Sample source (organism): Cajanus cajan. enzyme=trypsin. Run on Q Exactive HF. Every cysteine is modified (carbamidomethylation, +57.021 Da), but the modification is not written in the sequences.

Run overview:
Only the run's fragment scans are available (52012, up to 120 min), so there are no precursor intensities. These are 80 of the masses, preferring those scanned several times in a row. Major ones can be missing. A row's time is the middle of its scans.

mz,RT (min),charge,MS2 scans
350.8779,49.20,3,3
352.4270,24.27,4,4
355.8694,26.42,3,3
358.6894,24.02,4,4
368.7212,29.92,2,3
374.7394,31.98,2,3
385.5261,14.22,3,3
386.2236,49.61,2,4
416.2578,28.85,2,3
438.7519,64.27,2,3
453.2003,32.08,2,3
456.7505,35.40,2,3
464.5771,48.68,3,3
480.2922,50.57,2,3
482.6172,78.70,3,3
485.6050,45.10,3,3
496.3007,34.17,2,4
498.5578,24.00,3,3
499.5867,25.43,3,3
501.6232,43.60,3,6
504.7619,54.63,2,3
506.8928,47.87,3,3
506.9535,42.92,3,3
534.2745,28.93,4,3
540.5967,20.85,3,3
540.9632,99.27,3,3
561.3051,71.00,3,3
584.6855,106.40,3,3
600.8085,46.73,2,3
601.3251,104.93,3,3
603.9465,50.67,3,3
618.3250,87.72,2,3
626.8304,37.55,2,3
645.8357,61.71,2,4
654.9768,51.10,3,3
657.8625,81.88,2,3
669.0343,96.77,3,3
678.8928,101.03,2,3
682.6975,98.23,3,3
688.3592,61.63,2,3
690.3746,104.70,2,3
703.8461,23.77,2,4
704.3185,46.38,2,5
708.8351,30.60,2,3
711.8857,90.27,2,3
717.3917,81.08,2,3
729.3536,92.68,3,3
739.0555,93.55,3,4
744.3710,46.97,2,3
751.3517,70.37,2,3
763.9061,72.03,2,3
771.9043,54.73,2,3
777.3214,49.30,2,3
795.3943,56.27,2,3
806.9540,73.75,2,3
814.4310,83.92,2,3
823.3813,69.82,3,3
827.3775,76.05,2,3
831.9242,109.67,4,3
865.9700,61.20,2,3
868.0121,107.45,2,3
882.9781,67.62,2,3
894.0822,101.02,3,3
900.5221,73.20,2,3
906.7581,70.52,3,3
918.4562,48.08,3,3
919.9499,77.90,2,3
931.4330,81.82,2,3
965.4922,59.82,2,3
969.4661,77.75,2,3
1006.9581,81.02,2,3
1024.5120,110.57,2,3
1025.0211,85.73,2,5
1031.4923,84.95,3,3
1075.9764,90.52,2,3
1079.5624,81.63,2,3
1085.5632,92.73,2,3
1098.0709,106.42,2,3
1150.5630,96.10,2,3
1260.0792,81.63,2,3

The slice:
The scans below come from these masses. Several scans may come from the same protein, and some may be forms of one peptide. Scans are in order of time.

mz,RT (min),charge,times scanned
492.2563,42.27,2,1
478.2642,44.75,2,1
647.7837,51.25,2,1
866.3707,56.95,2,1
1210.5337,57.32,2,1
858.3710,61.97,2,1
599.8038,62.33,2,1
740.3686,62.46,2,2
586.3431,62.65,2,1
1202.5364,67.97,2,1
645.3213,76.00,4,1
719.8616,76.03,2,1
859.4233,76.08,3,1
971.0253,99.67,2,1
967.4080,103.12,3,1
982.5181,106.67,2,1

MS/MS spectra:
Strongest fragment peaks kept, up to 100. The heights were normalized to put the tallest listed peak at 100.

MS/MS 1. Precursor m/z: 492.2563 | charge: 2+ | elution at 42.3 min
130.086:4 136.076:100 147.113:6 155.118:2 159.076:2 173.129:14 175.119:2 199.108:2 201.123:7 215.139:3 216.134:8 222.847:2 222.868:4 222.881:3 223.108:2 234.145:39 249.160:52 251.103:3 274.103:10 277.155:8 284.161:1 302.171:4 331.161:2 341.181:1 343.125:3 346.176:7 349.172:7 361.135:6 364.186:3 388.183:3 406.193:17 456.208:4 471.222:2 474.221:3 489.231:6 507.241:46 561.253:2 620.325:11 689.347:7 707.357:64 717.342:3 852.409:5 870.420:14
Peaks accounted for: immonium Y at 136.076; y7 at 707.357; a2 at 249.160; y5 at 507.241; y2 at 234.145; y4 at 406.193; y8 at 870.420; int SI-28 at 173.129; y6 at 620.325; int TGD at 274.103; b2 at 277.155; y2-18 at 216.134; b3-18 at 346.176; y7-18 at 689.347; y3 at 349.172; int SI at 201.123; y5-18 at 489.231; int TGDS at 361.135; y1 at 147.113; y8-18 at 852.409; y1-17 at 130.086; int SIT at 302.171; int YS at 251.103; y4-18 at 388.183; b3 at 364.186; int IT at 215.139; int TG at 159.076; y3-18 at 331.161; int YS-28 at 223.108; int SIT-18 at 284.161
Possible peptides: {"LYSITGDSK": "99%"}

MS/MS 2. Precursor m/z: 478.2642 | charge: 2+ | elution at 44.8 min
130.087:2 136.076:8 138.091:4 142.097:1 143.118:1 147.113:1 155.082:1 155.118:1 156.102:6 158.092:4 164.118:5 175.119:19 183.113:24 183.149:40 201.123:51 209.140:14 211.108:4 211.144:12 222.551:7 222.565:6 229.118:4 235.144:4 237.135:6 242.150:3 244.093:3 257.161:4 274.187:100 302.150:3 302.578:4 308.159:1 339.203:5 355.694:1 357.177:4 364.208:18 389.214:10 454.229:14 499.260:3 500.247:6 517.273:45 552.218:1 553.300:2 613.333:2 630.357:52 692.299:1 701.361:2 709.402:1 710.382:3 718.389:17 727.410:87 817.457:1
Peaks accounted for: y2 at 274.187; y6 at 727.410; y5 at 630.357; a2 at 201.123; y4 at 517.273; int PL-28 at 183.149; y1 at 175.119; y6^2 at 364.208; int PLQD at 454.229; int PL at 211.144; y3 at 389.214; y4-17 at 500.247; int PLQ at 339.203; int LQD at 357.177; y1-17 at 158.092; b2-18 at 211.108; b2 at 229.118; y2-17 at 257.161; y6-17 at 710.382; y4-18 at 499.260; int QD at 244.093; int LQ at 242.150; int PLQDV at 553.300; y5-17 at 613.333; y6-18 at 709.402; y6-17^2 at 355.694; b3-18 at 308.159
Possible peptides: {"EVPLQDVR": "99%"}

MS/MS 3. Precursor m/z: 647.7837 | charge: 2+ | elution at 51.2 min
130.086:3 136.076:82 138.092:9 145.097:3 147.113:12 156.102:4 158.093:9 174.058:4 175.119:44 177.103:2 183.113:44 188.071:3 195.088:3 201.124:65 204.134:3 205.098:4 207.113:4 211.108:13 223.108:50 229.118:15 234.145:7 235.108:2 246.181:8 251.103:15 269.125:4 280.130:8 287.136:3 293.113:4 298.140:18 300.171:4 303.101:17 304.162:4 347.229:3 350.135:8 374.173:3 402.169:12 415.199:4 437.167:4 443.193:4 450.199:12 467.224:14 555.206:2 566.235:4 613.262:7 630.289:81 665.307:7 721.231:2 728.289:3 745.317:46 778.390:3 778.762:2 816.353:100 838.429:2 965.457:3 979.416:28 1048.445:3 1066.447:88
Peaks accounted for: y6 at 816.353; y8 at 1066.447; immonium Y at 136.076; y4 at 630.289; a2 at 201.124; int SY-28 at 223.108; y5 at 745.317; y1 at 175.119; y7 at 979.416; b3-18 at 298.140; b2 at 229.118; int SY at 251.103; y3 at 467.224; b2-18 at 211.108; y3-17 at 450.199; y1-17 at 158.093; int YAD at 350.135; y4-17 at 613.262; int YA-28 at 207.113; int YE at 293.113; y2 at 304.162; int SYAD at 437.167; y5-17 at 728.289; y2-17 at 287.136; y8-18 at 1048.445; int YA at 235.108
Possible peptides: {"EVSYADYYER": "99%"}

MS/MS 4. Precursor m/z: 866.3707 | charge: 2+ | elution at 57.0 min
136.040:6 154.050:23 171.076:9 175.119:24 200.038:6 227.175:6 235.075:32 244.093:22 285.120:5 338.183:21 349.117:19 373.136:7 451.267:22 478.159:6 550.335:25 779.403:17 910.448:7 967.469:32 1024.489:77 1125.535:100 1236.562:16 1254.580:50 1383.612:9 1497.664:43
Peaks accounted for: y10 at 1125.535; y9 at 1024.489; y11 at 1254.580; y13 at 1497.664; y8 at 967.469; b2 at 235.075; y4 at 550.335; y1 at 175.119; y3 at 451.267; int NE at 244.093; y2 at 338.183; b3 at 349.117; y6 at 779.403; y11-18 at 1236.562; b2-64 at 171.076; y12 at 1383.612; y7 at 910.448; int NEE at 373.136; b4 at 478.159; b3-64 at 285.120
Possible peptides: {"SM[Oxidation]NEETGGMNDVLYR": "99%"}

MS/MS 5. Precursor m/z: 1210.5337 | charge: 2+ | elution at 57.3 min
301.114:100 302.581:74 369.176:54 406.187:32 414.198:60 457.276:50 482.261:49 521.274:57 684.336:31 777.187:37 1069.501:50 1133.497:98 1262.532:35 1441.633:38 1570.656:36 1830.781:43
Peaks accounted for: int ADN at 301.114; y9 at 1133.497; b4 at 414.198; y4 at 521.274; y4-64 at 457.276; y9-64 at 1069.501; y12-64 at 1441.633; y13-64 at 1570.656; y10 at 1262.532; y5 at 684.336
Possible peptides: {"IADNLGTTENEESCTTYNM[Oxidation]LK": "90%"}

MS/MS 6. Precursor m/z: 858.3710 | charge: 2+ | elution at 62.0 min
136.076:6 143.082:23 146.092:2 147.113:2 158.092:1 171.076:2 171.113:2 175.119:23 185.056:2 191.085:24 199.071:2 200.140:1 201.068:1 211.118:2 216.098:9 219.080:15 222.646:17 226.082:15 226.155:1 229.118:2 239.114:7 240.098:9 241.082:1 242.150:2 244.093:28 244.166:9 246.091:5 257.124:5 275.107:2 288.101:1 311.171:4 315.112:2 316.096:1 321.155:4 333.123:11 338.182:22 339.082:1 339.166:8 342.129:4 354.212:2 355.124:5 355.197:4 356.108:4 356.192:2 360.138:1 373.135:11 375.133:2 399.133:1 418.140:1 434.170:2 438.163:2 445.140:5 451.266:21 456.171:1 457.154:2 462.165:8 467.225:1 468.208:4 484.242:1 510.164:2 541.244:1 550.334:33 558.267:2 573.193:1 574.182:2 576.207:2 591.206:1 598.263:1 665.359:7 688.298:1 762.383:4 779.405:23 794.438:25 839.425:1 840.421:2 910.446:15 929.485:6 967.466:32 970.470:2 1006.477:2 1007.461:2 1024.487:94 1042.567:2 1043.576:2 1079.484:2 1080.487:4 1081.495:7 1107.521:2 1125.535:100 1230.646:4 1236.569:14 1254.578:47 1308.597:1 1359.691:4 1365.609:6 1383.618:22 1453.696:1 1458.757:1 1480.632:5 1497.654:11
Compared with scan 4, this peptide measures about 16.00 Da lighter. The peaks in common include that scan's y6, y7, y8, y9, y10, y11, y12 and y13. Moved by the same mass: scan 4's b2 to 219.080, b3 to 333.123, b4 to 462.165.
Peaks accounted for: y10 at 1125.535; y9 at 1024.487; y11 at 1254.578; y4 at 550.334; y8 at 967.466; int NE at 244.093; a2 at 191.085; y6 at 779.405; y1 at 175.119; y12 at 1383.618; y2 at 338.182; y3 at 451.266; b2 at 219.080; y7 at 910.446; int NE-18 at 226.082; y11-18 at 1236.569; b3 at 333.123; y13 at 1497.654; int NEE at 373.135; int TGG at 216.098; b4 at 462.165; y5 at 665.359; immonium Y at 136.076; y12-18 at 1365.609; int MN at 246.091; int NEE-18 at 355.124; y13-17 at 1480.632; b4-17 at 445.140; y6-17 at 762.383; y2-17 at 321.155; int EET-18 at 342.129; y10-18 at 1107.521; b5-17 at 574.182; y9-18 at 1006.477; a4 at 434.170; y9-17 at 1007.461; b3-18 at 315.112; int MNE at 375.133; b3-17 at 316.096; int GMND at 418.140; y1-17 at 158.092; b5-18 at 573.193; b5 at 591.206; b2-18 at 201.068; int EET at 360.138
Possible peptides: {"SMNEETGGMNDVLYR": "99%"}

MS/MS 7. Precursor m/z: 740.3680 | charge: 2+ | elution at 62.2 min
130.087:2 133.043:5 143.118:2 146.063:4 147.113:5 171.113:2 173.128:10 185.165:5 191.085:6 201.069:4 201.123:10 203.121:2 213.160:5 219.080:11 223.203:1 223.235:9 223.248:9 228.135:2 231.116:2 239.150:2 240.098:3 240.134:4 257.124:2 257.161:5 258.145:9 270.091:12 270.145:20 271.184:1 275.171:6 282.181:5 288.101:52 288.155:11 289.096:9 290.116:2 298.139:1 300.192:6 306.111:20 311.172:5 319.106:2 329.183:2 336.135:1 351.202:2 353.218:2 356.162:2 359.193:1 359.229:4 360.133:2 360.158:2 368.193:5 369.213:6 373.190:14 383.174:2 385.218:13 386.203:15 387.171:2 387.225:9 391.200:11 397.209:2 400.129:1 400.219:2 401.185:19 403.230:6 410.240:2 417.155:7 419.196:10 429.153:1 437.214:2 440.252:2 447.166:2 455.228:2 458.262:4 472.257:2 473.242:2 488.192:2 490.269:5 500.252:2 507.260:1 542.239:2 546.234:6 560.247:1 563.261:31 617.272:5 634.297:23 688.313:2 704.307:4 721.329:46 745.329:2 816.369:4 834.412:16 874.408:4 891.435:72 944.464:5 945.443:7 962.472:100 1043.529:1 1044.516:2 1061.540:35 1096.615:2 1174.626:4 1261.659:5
Peaks accounted for: y9 at 962.472; y8 at 891.435; b3-18 at 288.101; y6 at 721.329; y10 at 1061.540; y4 at 563.261; y5 at 634.297; int SSL-18 at 270.145; b3 at 306.111; b4-18 at 401.185; y7 at 834.412; y3-17 at 386.203; y3-18 at 385.218; b2 at 219.080; a4 at 391.200; int SSL at 288.155; int SL at 201.123; int SL-28 at 173.128; b4 at 419.196; y2-17 at 258.145; int CQ at 289.096; int SSLV at 387.225; y9-17 at 945.443; int CQQ at 417.155; y4-17 at 546.234; a2 at 191.085; y2 at 275.171; y3 at 403.230; int SLV at 300.192; immonium C(cam) at 133.043; int SLV-18 at 282.181; y5-17 at 617.272; y2-18 at 257.161; int LV at 213.160; int LV-28 at 185.165; y9-18 at 944.464; y12 at 1261.659; y1 at 147.113; y11 at 1174.626; y6-17 at 704.307; y8-17 at 874.408; b2-18 at 201.069; int SACQ at 447.166; int ACQ at 360.133; b5-18 at 500.252; int VA at 171.113; y8-18^2 at 437.214; y1-17 at 130.087; int ACQQ at 488.192; y10-17 at 1044.516; int QQ at 257.124; int AGLS at 329.183; int VAG at 228.135; int VA-28 at 143.118; int SAC at 319.106; y10-18 at 1043.529
Possible peptides: {"MSSLVAGLSACQQK": "99%"}

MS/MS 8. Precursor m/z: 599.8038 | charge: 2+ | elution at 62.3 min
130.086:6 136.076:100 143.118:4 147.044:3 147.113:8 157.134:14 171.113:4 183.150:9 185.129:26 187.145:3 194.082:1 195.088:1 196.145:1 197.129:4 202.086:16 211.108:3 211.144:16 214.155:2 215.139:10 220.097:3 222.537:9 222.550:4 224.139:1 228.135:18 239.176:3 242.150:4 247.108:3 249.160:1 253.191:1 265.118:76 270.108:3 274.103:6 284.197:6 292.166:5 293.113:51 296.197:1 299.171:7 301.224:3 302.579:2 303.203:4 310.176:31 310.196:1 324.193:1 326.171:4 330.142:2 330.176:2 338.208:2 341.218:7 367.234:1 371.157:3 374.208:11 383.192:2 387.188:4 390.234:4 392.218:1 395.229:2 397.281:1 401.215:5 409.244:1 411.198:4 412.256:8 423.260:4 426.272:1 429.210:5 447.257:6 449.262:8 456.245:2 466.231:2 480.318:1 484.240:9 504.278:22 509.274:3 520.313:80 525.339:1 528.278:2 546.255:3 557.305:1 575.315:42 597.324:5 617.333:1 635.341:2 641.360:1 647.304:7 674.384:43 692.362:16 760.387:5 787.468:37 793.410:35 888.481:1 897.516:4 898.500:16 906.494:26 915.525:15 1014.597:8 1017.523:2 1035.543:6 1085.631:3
Peaks accounted for: immonium Y at 136.076; y4 at 520.313; a2 at 265.118; b2 at 293.113; y7 at 793.410; y2 at 310.176; y8 at 906.494; y6 at 692.362; int PL at 211.144; int PLY at 374.208; int IT at 215.139; int PL-28 at 183.150; y1 at 147.113; y9 at 1035.543; int TGD at 274.103; y1-17 at 130.086; y2-18 at 292.166; y3 at 423.260; int IT-18 at 197.129; int DPL at 326.171; int ITGD at 387.188; int GDP at 270.108; b5-18 at 546.255; int TGDP at 371.157; int IT-28 at 187.145; int GDPL at 383.192; y9-18 at 1017.523; y5 at 635.341; y8-18 at 888.481; y5-18 at 617.333
Possible peptides: {"YEITGDPLYK": "99%"}
Probable second peptide in the scan: LAVQLVAGGSGVK, charge 2, m/z 599.86; its peaks: b2 at 185.129; b3 at 284.197; y3 at 303.203; y4 at 390.234; b4 at 412.256; y5 at 447.257; y6 at 504.278; b5 at 525.339; y7 at 575.315; y8 at 674.384; y9 at 787.468; y10 at 915.525; y11 at 1014.597; y12 at 1085.631

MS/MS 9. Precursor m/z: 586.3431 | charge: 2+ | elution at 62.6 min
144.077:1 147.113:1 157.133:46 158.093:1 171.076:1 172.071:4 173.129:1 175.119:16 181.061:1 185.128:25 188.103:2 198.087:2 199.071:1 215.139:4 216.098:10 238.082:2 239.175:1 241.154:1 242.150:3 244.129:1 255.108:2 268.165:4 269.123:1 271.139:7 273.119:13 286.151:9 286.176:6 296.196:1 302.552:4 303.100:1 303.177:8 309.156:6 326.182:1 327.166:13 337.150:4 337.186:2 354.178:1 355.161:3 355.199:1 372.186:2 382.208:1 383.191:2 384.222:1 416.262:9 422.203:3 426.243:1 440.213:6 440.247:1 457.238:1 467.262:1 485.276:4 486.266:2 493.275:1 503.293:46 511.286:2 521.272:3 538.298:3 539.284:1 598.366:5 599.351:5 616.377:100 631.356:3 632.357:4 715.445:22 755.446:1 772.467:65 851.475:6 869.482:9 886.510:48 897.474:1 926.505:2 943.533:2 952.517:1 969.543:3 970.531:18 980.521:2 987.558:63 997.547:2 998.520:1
Peaks accounted for: y5 at 616.377; y7 at 772.467; y9 at 987.558; y8 at 886.510; y4 at 503.293; a2 at 157.133; b2 at 185.128; y6 at 715.445; y9-17 at 970.531; y1 at 175.119; int TNG at 273.119; int TN at 216.098; y2-17 at 286.151; y8-17 at 869.482; y3 at 416.262; y2 at 303.177; int NGV at 271.139; b3 at 286.176; b5-17 at 440.213; y5-18 at 598.366; y5-17 at 599.351; int NG at 172.071; b3-18 at 268.165; int LT at 215.139; y9-18 at 969.543; b6-18 at 538.298; int IQ at 242.150; int TNGV at 372.186; b4-17 at 383.191; int TN-18 at 198.087; int TNG-18 at 255.108; y4-17 at 486.266; int TN-28 at 188.103; b5 at 457.238; b4-18 at 382.208; y1-17 at 158.093; y7-17 at 755.446; int NG-28 at 144.077; b6-17 at 539.284; int NGVL at 384.222
Possible peptides: {"ALTNGVLSIQR": "99%"}

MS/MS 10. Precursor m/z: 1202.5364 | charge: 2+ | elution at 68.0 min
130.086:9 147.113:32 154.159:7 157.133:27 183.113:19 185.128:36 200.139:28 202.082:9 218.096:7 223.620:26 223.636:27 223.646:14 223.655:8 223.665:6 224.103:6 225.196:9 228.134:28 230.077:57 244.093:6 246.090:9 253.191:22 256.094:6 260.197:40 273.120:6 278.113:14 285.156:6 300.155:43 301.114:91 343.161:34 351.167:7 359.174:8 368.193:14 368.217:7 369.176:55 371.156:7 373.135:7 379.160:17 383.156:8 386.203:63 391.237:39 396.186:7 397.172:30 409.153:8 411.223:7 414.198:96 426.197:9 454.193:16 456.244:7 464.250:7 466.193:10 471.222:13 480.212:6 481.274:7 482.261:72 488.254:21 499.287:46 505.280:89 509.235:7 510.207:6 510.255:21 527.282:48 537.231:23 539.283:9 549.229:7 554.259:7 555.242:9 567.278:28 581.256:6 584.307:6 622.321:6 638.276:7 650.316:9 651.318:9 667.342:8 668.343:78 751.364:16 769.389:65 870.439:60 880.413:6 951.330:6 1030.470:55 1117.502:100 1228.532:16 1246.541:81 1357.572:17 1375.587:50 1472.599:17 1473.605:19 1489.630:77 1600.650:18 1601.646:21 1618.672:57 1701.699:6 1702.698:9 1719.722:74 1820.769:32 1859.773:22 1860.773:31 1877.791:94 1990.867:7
Against scan 5, this peptide measures about 15.99 Da lighter. The peaks in common include that scan's b4. Moved by the same mass: that scan's y4 to 505.280, y5 to 668.343, y9 to 1117.502, y10 to 1246.541.
Peaks accounted for: y9 at 1117.502; b4 at 414.198; y16 at 1877.791; int ADN at 301.114; y4 at 505.280; y10 at 1246.541; y5 at 668.343; y12 at 1489.630; y14 at 1719.722; y6 at 769.389; a4 at 386.203; y7 at 870.439; int DN at 230.077; y13 at 1618.672; y8 at 1030.470; y11 at 1375.587; b5 at 527.282; a5 at 499.287; b3 at 300.155; y2 at 260.197; y3 at 391.237; b2 at 185.128; int DNL at 343.161; y1 at 147.113; y15 at 1820.769; y16-17 at 1860.773; b4-17 at 397.172; int NL at 228.134; b6-17 at 567.278; int NL-28 at 200.139; a2 at 157.133; y16-18 at 1859.773; b5-17 at 510.255; y13-17 at 1601.646; y4-17 at 488.254; y12-17 M+1 at 1473.605; y13-18 at 1600.650; b13-17 at 1357.572; y12-17 at 1472.599; int TYN at 379.160; y10-18 at 1228.532; int YN at 278.113; y5-17 at 651.318; y1-17 at 130.086; y14-17 at 1702.698; int NM at 246.090; int DN-28 at 202.082; b7-18 at 667.342; int NML at 359.174; int YNM at 409.153; int NM-28 at 218.096; int ENE at 373.135; b4-18 at 396.186; y17 at 1990.867; int EN at 244.093; y14-18 at 1701.699; int NLG at 285.156; b6 at 584.307; int TTYN at 480.212
Possible peptides: {"IADNLGTTENEESCTTYNMLK": "99%"}

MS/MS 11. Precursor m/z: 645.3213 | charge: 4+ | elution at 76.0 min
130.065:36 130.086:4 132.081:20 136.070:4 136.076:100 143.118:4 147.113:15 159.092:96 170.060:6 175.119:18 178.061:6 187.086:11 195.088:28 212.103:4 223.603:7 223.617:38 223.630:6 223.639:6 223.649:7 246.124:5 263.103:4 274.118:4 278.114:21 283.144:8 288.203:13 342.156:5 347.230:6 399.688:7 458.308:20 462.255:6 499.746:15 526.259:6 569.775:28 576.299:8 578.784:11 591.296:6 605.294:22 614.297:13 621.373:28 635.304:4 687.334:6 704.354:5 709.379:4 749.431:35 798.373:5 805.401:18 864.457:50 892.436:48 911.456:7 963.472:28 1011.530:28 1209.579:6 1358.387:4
Peaks accounted for: immonium Y at 136.076; immonium W at 159.092; y8 at 892.436; y9 at 963.472; b2 at 195.088; b11-18^2 at 569.775; b12-18^2 at 605.294; y7 at 805.401; y1 at 147.113; b9^2 at 499.746; b12^2 at 614.297; b11^2 at 578.784; y5 at 576.299; b8 at 911.456; b7^2 at 399.688; y4 at 462.255; b12-18 at 1209.579; y3 at 347.230; b10-18^2 at 526.259; y6-17 at 687.334; b17^3 at 591.296; b7 at 798.373; int SW-28 at 246.124; y6 at 704.354; b3 at 342.156; y1-17 at 130.086; b6 at 635.304; int SW at 274.118
Possible peptides: {"GHFVGHYLSASALSWASTQNDSLK isolated at M+2": "99%"}

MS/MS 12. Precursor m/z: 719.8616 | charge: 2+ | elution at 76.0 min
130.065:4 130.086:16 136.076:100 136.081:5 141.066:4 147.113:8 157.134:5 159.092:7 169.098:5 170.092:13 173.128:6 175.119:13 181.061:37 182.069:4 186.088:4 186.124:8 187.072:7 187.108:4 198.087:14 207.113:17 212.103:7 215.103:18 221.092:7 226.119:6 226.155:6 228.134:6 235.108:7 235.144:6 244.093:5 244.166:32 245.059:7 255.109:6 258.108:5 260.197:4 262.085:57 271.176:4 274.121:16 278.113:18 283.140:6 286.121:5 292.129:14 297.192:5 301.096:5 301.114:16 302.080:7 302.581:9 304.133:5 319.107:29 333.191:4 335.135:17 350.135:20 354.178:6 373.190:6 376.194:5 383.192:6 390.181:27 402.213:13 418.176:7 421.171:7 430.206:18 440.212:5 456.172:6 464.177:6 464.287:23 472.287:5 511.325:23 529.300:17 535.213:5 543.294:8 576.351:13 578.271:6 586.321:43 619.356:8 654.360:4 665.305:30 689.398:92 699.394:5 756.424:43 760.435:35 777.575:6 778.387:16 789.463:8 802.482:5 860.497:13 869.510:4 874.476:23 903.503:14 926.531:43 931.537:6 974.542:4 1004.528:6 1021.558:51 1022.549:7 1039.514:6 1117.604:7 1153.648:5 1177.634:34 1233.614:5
Peaks accounted for: y6 at 689.398; b2 at 262.085; y7 at 760.435; y11 at 1177.634; b3 at 319.107; a4 at 390.181; y8 at 874.476; y4 at 464.287; int FNAP at 430.206; y1-17 at 130.086; b2-64 at 198.087; int PQGFL at 543.294; y1 at 147.113; b3-17 at 302.080; b4 at 418.176; b2-17 at 245.059; b3-64 at 255.109; int NAP at 283.140; y9-17 at 1004.528; b4-64 at 354.178; int M[Oxidation]GV at 304.133; b3-18 at 301.096; y2 at 260.197
Possible peptides: {"NM[Oxidation]GVFNAPQGFLK": "99%"}
Probable second peptide in the scan: GKVWLDPNEVNEISMANSR, charge 3, m/z 720.36; its peaks: y1 at 175.119; b2 at 186.124; y3 at 376.194; y5 at 578.271; y6 at 665.305; y7 at 778.387; b9 at 1039.514

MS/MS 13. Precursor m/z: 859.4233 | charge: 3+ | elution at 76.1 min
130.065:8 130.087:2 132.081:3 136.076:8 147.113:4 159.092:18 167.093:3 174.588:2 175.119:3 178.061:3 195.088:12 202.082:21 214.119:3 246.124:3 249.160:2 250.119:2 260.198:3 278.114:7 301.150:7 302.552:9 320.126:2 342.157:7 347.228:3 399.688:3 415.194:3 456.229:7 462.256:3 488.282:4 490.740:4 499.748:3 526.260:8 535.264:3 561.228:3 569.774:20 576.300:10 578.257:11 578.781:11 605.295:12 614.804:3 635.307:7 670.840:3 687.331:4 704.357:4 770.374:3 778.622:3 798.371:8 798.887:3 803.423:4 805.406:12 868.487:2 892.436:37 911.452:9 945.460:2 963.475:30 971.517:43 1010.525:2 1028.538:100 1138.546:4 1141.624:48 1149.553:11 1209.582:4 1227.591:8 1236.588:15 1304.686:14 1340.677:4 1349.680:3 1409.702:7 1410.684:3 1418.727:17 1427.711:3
Peaks accounted for: y8 at 892.436; y9 at 963.475; b11-18^2 at 569.774; immonium W at 159.092; y11 at 1236.588; y7 at 805.406; b12-18^2 at 605.295; b2 at 195.088; y10 at 1149.553; b11^2 at 578.781; y5 at 576.300; b8 at 911.452; b12 at 1227.591; immonium Y at 136.076; b7 at 798.371; b10-18^2 at 526.260; b3 at 342.157; b6 at 635.307; b8^2 at 456.229; b14-18 at 1409.702; y1 at 147.113; b13 at 1340.677; b9-18^2 at 490.740; y6-17 at 687.331; y6 at 704.357; b11-18 at 1138.546; b12-18 at 1209.582; b9^2 at 499.748; y4 at 462.256; b13^2 at 670.840; y3 at 347.228; b14 at 1427.711; b10^2 at 535.264; a7 at 770.374; y2 at 260.198; a2 at 167.093; y12 at 1349.680; b7^2 at 399.688; y9-18 at 945.460; y1-17 at 130.087
Possible peptides: {"GHFVGHYLSASALSWASTQNDSLK": "99%"}
Probable second peptide in the scan: SNVNYLGPASVEEIAR, charge 2, m/z 859.94; its peaks: y1 at 175.119; b2 at 202.082; b3 at 301.150; b4 at 415.194; y4 at 488.282; b5 at 578.257; y7 at 803.423; y9 at 971.517; y10 at 1028.538; y11 at 1141.624; y12 at 1304.686; y13 at 1418.727

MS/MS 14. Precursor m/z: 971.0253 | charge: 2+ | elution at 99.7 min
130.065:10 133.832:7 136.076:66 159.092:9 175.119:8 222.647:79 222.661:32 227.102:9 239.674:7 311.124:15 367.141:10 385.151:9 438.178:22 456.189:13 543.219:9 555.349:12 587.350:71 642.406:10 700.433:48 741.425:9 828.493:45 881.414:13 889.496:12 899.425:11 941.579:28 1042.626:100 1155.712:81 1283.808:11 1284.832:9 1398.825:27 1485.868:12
Peaks accounted for: y9 at 1042.626; y10 at 1155.712; y5 at 587.350; y6 at 700.433; y7 at 828.493; y8 at 941.579; y12 at 1398.825; b4-18 at 438.178; b8-18 at 881.414; b4 at 456.189; y13 at 1485.868; b8 at 899.425; y11 at 1283.808; y11^2 at 642.406; b3-18 at 367.141; b3 at 385.151; b5 at 543.219; immonium W at 159.092; y1 at 175.119
Possible peptides: {"[Gln->pyro-Glu]-QWSASDKLTLQLPLTTR": "99%"}

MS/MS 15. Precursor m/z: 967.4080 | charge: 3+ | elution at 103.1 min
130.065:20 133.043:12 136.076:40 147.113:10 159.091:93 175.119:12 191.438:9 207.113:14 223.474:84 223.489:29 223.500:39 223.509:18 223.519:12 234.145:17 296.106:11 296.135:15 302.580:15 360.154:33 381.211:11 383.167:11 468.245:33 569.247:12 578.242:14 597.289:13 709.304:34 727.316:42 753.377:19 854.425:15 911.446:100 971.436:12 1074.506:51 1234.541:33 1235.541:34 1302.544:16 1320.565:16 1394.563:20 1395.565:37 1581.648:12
Peaks accounted for: y9 at 911.446; immonium W at 159.091; y10 at 1074.506; b7 at 727.316; immonium Y at 136.076; b7-18 at 709.304; y11 M+1 at 1235.541; y11 at 1234.541; y4 at 468.245; int PFD at 360.154; y12 at 1394.563; y7 at 753.377; y2 at 234.145; b12-18 at 1302.544; b12 at 1320.565; y8 at 854.425; b3 at 296.135; b11-18^2 at 578.242; y5 at 597.289; b9 at 971.436; immonium C(cam) at 133.043; b5 at 569.247; y3 at 381.211; b4 at 383.167; y1 at 147.113
Possible peptides: {"TGHSWGTPFDSFWCCYGTGVESFSK": "99%"}

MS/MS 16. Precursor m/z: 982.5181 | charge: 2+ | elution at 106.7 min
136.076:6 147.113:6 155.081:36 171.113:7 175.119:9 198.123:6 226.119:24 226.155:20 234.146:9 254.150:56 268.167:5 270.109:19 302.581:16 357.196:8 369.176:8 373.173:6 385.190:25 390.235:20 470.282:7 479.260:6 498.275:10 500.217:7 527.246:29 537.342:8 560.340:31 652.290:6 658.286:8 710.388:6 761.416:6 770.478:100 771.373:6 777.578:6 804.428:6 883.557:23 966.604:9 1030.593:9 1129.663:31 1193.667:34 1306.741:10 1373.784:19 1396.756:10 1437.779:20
Peaks accounted for: y8 at 770.478; int PGV at 254.150; int PG at 155.081; y11 at 1193.667; y6 at 560.340; y11-64 at 1129.663; b6 at 527.246; int PGVM at 385.190; y9 at 883.557; y13 at 1437.779; y4 at 390.235; y13-64 at 1373.784; int DPG at 270.109; int PGVMI at 498.275; y12 at 1306.741; y10 at 1030.593; y10-64 at 966.604; y2 at 234.146; int DPGV at 369.176; int PLGLGV at 537.342; b7 at 658.286; int LG at 171.113; b8 at 771.373; immonium Y at 136.076; y13-18^2 at 710.388; y1 at 147.113; int PLG at 268.167
Possible peptides: {"GTDPGVMIYM[Oxidation]LPLGLGVSK": "99%"}

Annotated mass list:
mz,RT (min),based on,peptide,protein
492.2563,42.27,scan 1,LYSITGDSK,Uncharacterized protein (A0A151TVQ5)
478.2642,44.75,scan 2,EVPLQDVR,Uncharacterized protein (A0A151TVQ5)
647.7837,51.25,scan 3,EVSYADYYER,Uncharacterized protein (A0A151TVQ5)
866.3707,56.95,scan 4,SM[Oxidation]NEETGGMNDVLYR,Uncharacterized protein (A0A151TVQ5)
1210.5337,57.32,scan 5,IADNLGTTENEESCTTYNM[Oxidation]LK,Uncharacterized protein (A0A151TVQ5)
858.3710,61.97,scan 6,SMNEETGGMNDVLYR,Uncharacterized protein (A0A151TVQ5)
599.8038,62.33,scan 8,YEITGDPLYK,Uncharacterized protein (A0A151TVQ5)
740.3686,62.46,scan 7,MSSLVAGLSACQQK,Uncharacterized protein (A0A151TVQ5)
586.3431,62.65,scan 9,ALTNGVLSIQR,Uncharacterized protein (A0A151TVQ5)
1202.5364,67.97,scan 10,IADNLGTTENEESCTTYNMLK,Uncharacterized protein (A0A151TVQ5)
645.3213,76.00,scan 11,GHFVGHYLSASALSWASTQNDSLK isolated at M+2,Uncharacterized protein (A0A151TVQ5)
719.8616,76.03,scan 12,NM[Oxidation]GVFNAPQGFLK,Uncharacterized protein (A0A151TVQ5)
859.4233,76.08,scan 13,GHFVGHYLSASALSWASTQNDSLK,Uncharacterized protein (A0A151TVQ5)
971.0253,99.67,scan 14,[Gln->pyro-Glu]-QWSASDKLTLQLPLTTR,Uncharacterized protein (A0A151TVQ5)
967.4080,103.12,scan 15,TGHSWGTPFDSFWCCYGTGVESFSK,Uncharacterized protein (A0A151TVQ5)
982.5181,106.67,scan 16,GTDPGVMIYM[Oxidation]LPLGLGVSK,Uncharacterized protein (A0A151TVQ5)

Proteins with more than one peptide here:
- Scans 1, 2, 3, 4, 5, 6, 7, 8, 9, 10, 11, 12, 13, 14, 15 and 16: 13 peptides of Uncharacterized protein (KK1_010387, A0A151TVQ5). These scans cover residues 80-100, 155-178, 181-194, 273-296, 339-348, 381-401, 412-451, 454-478 and 579-595 of its 844 residues.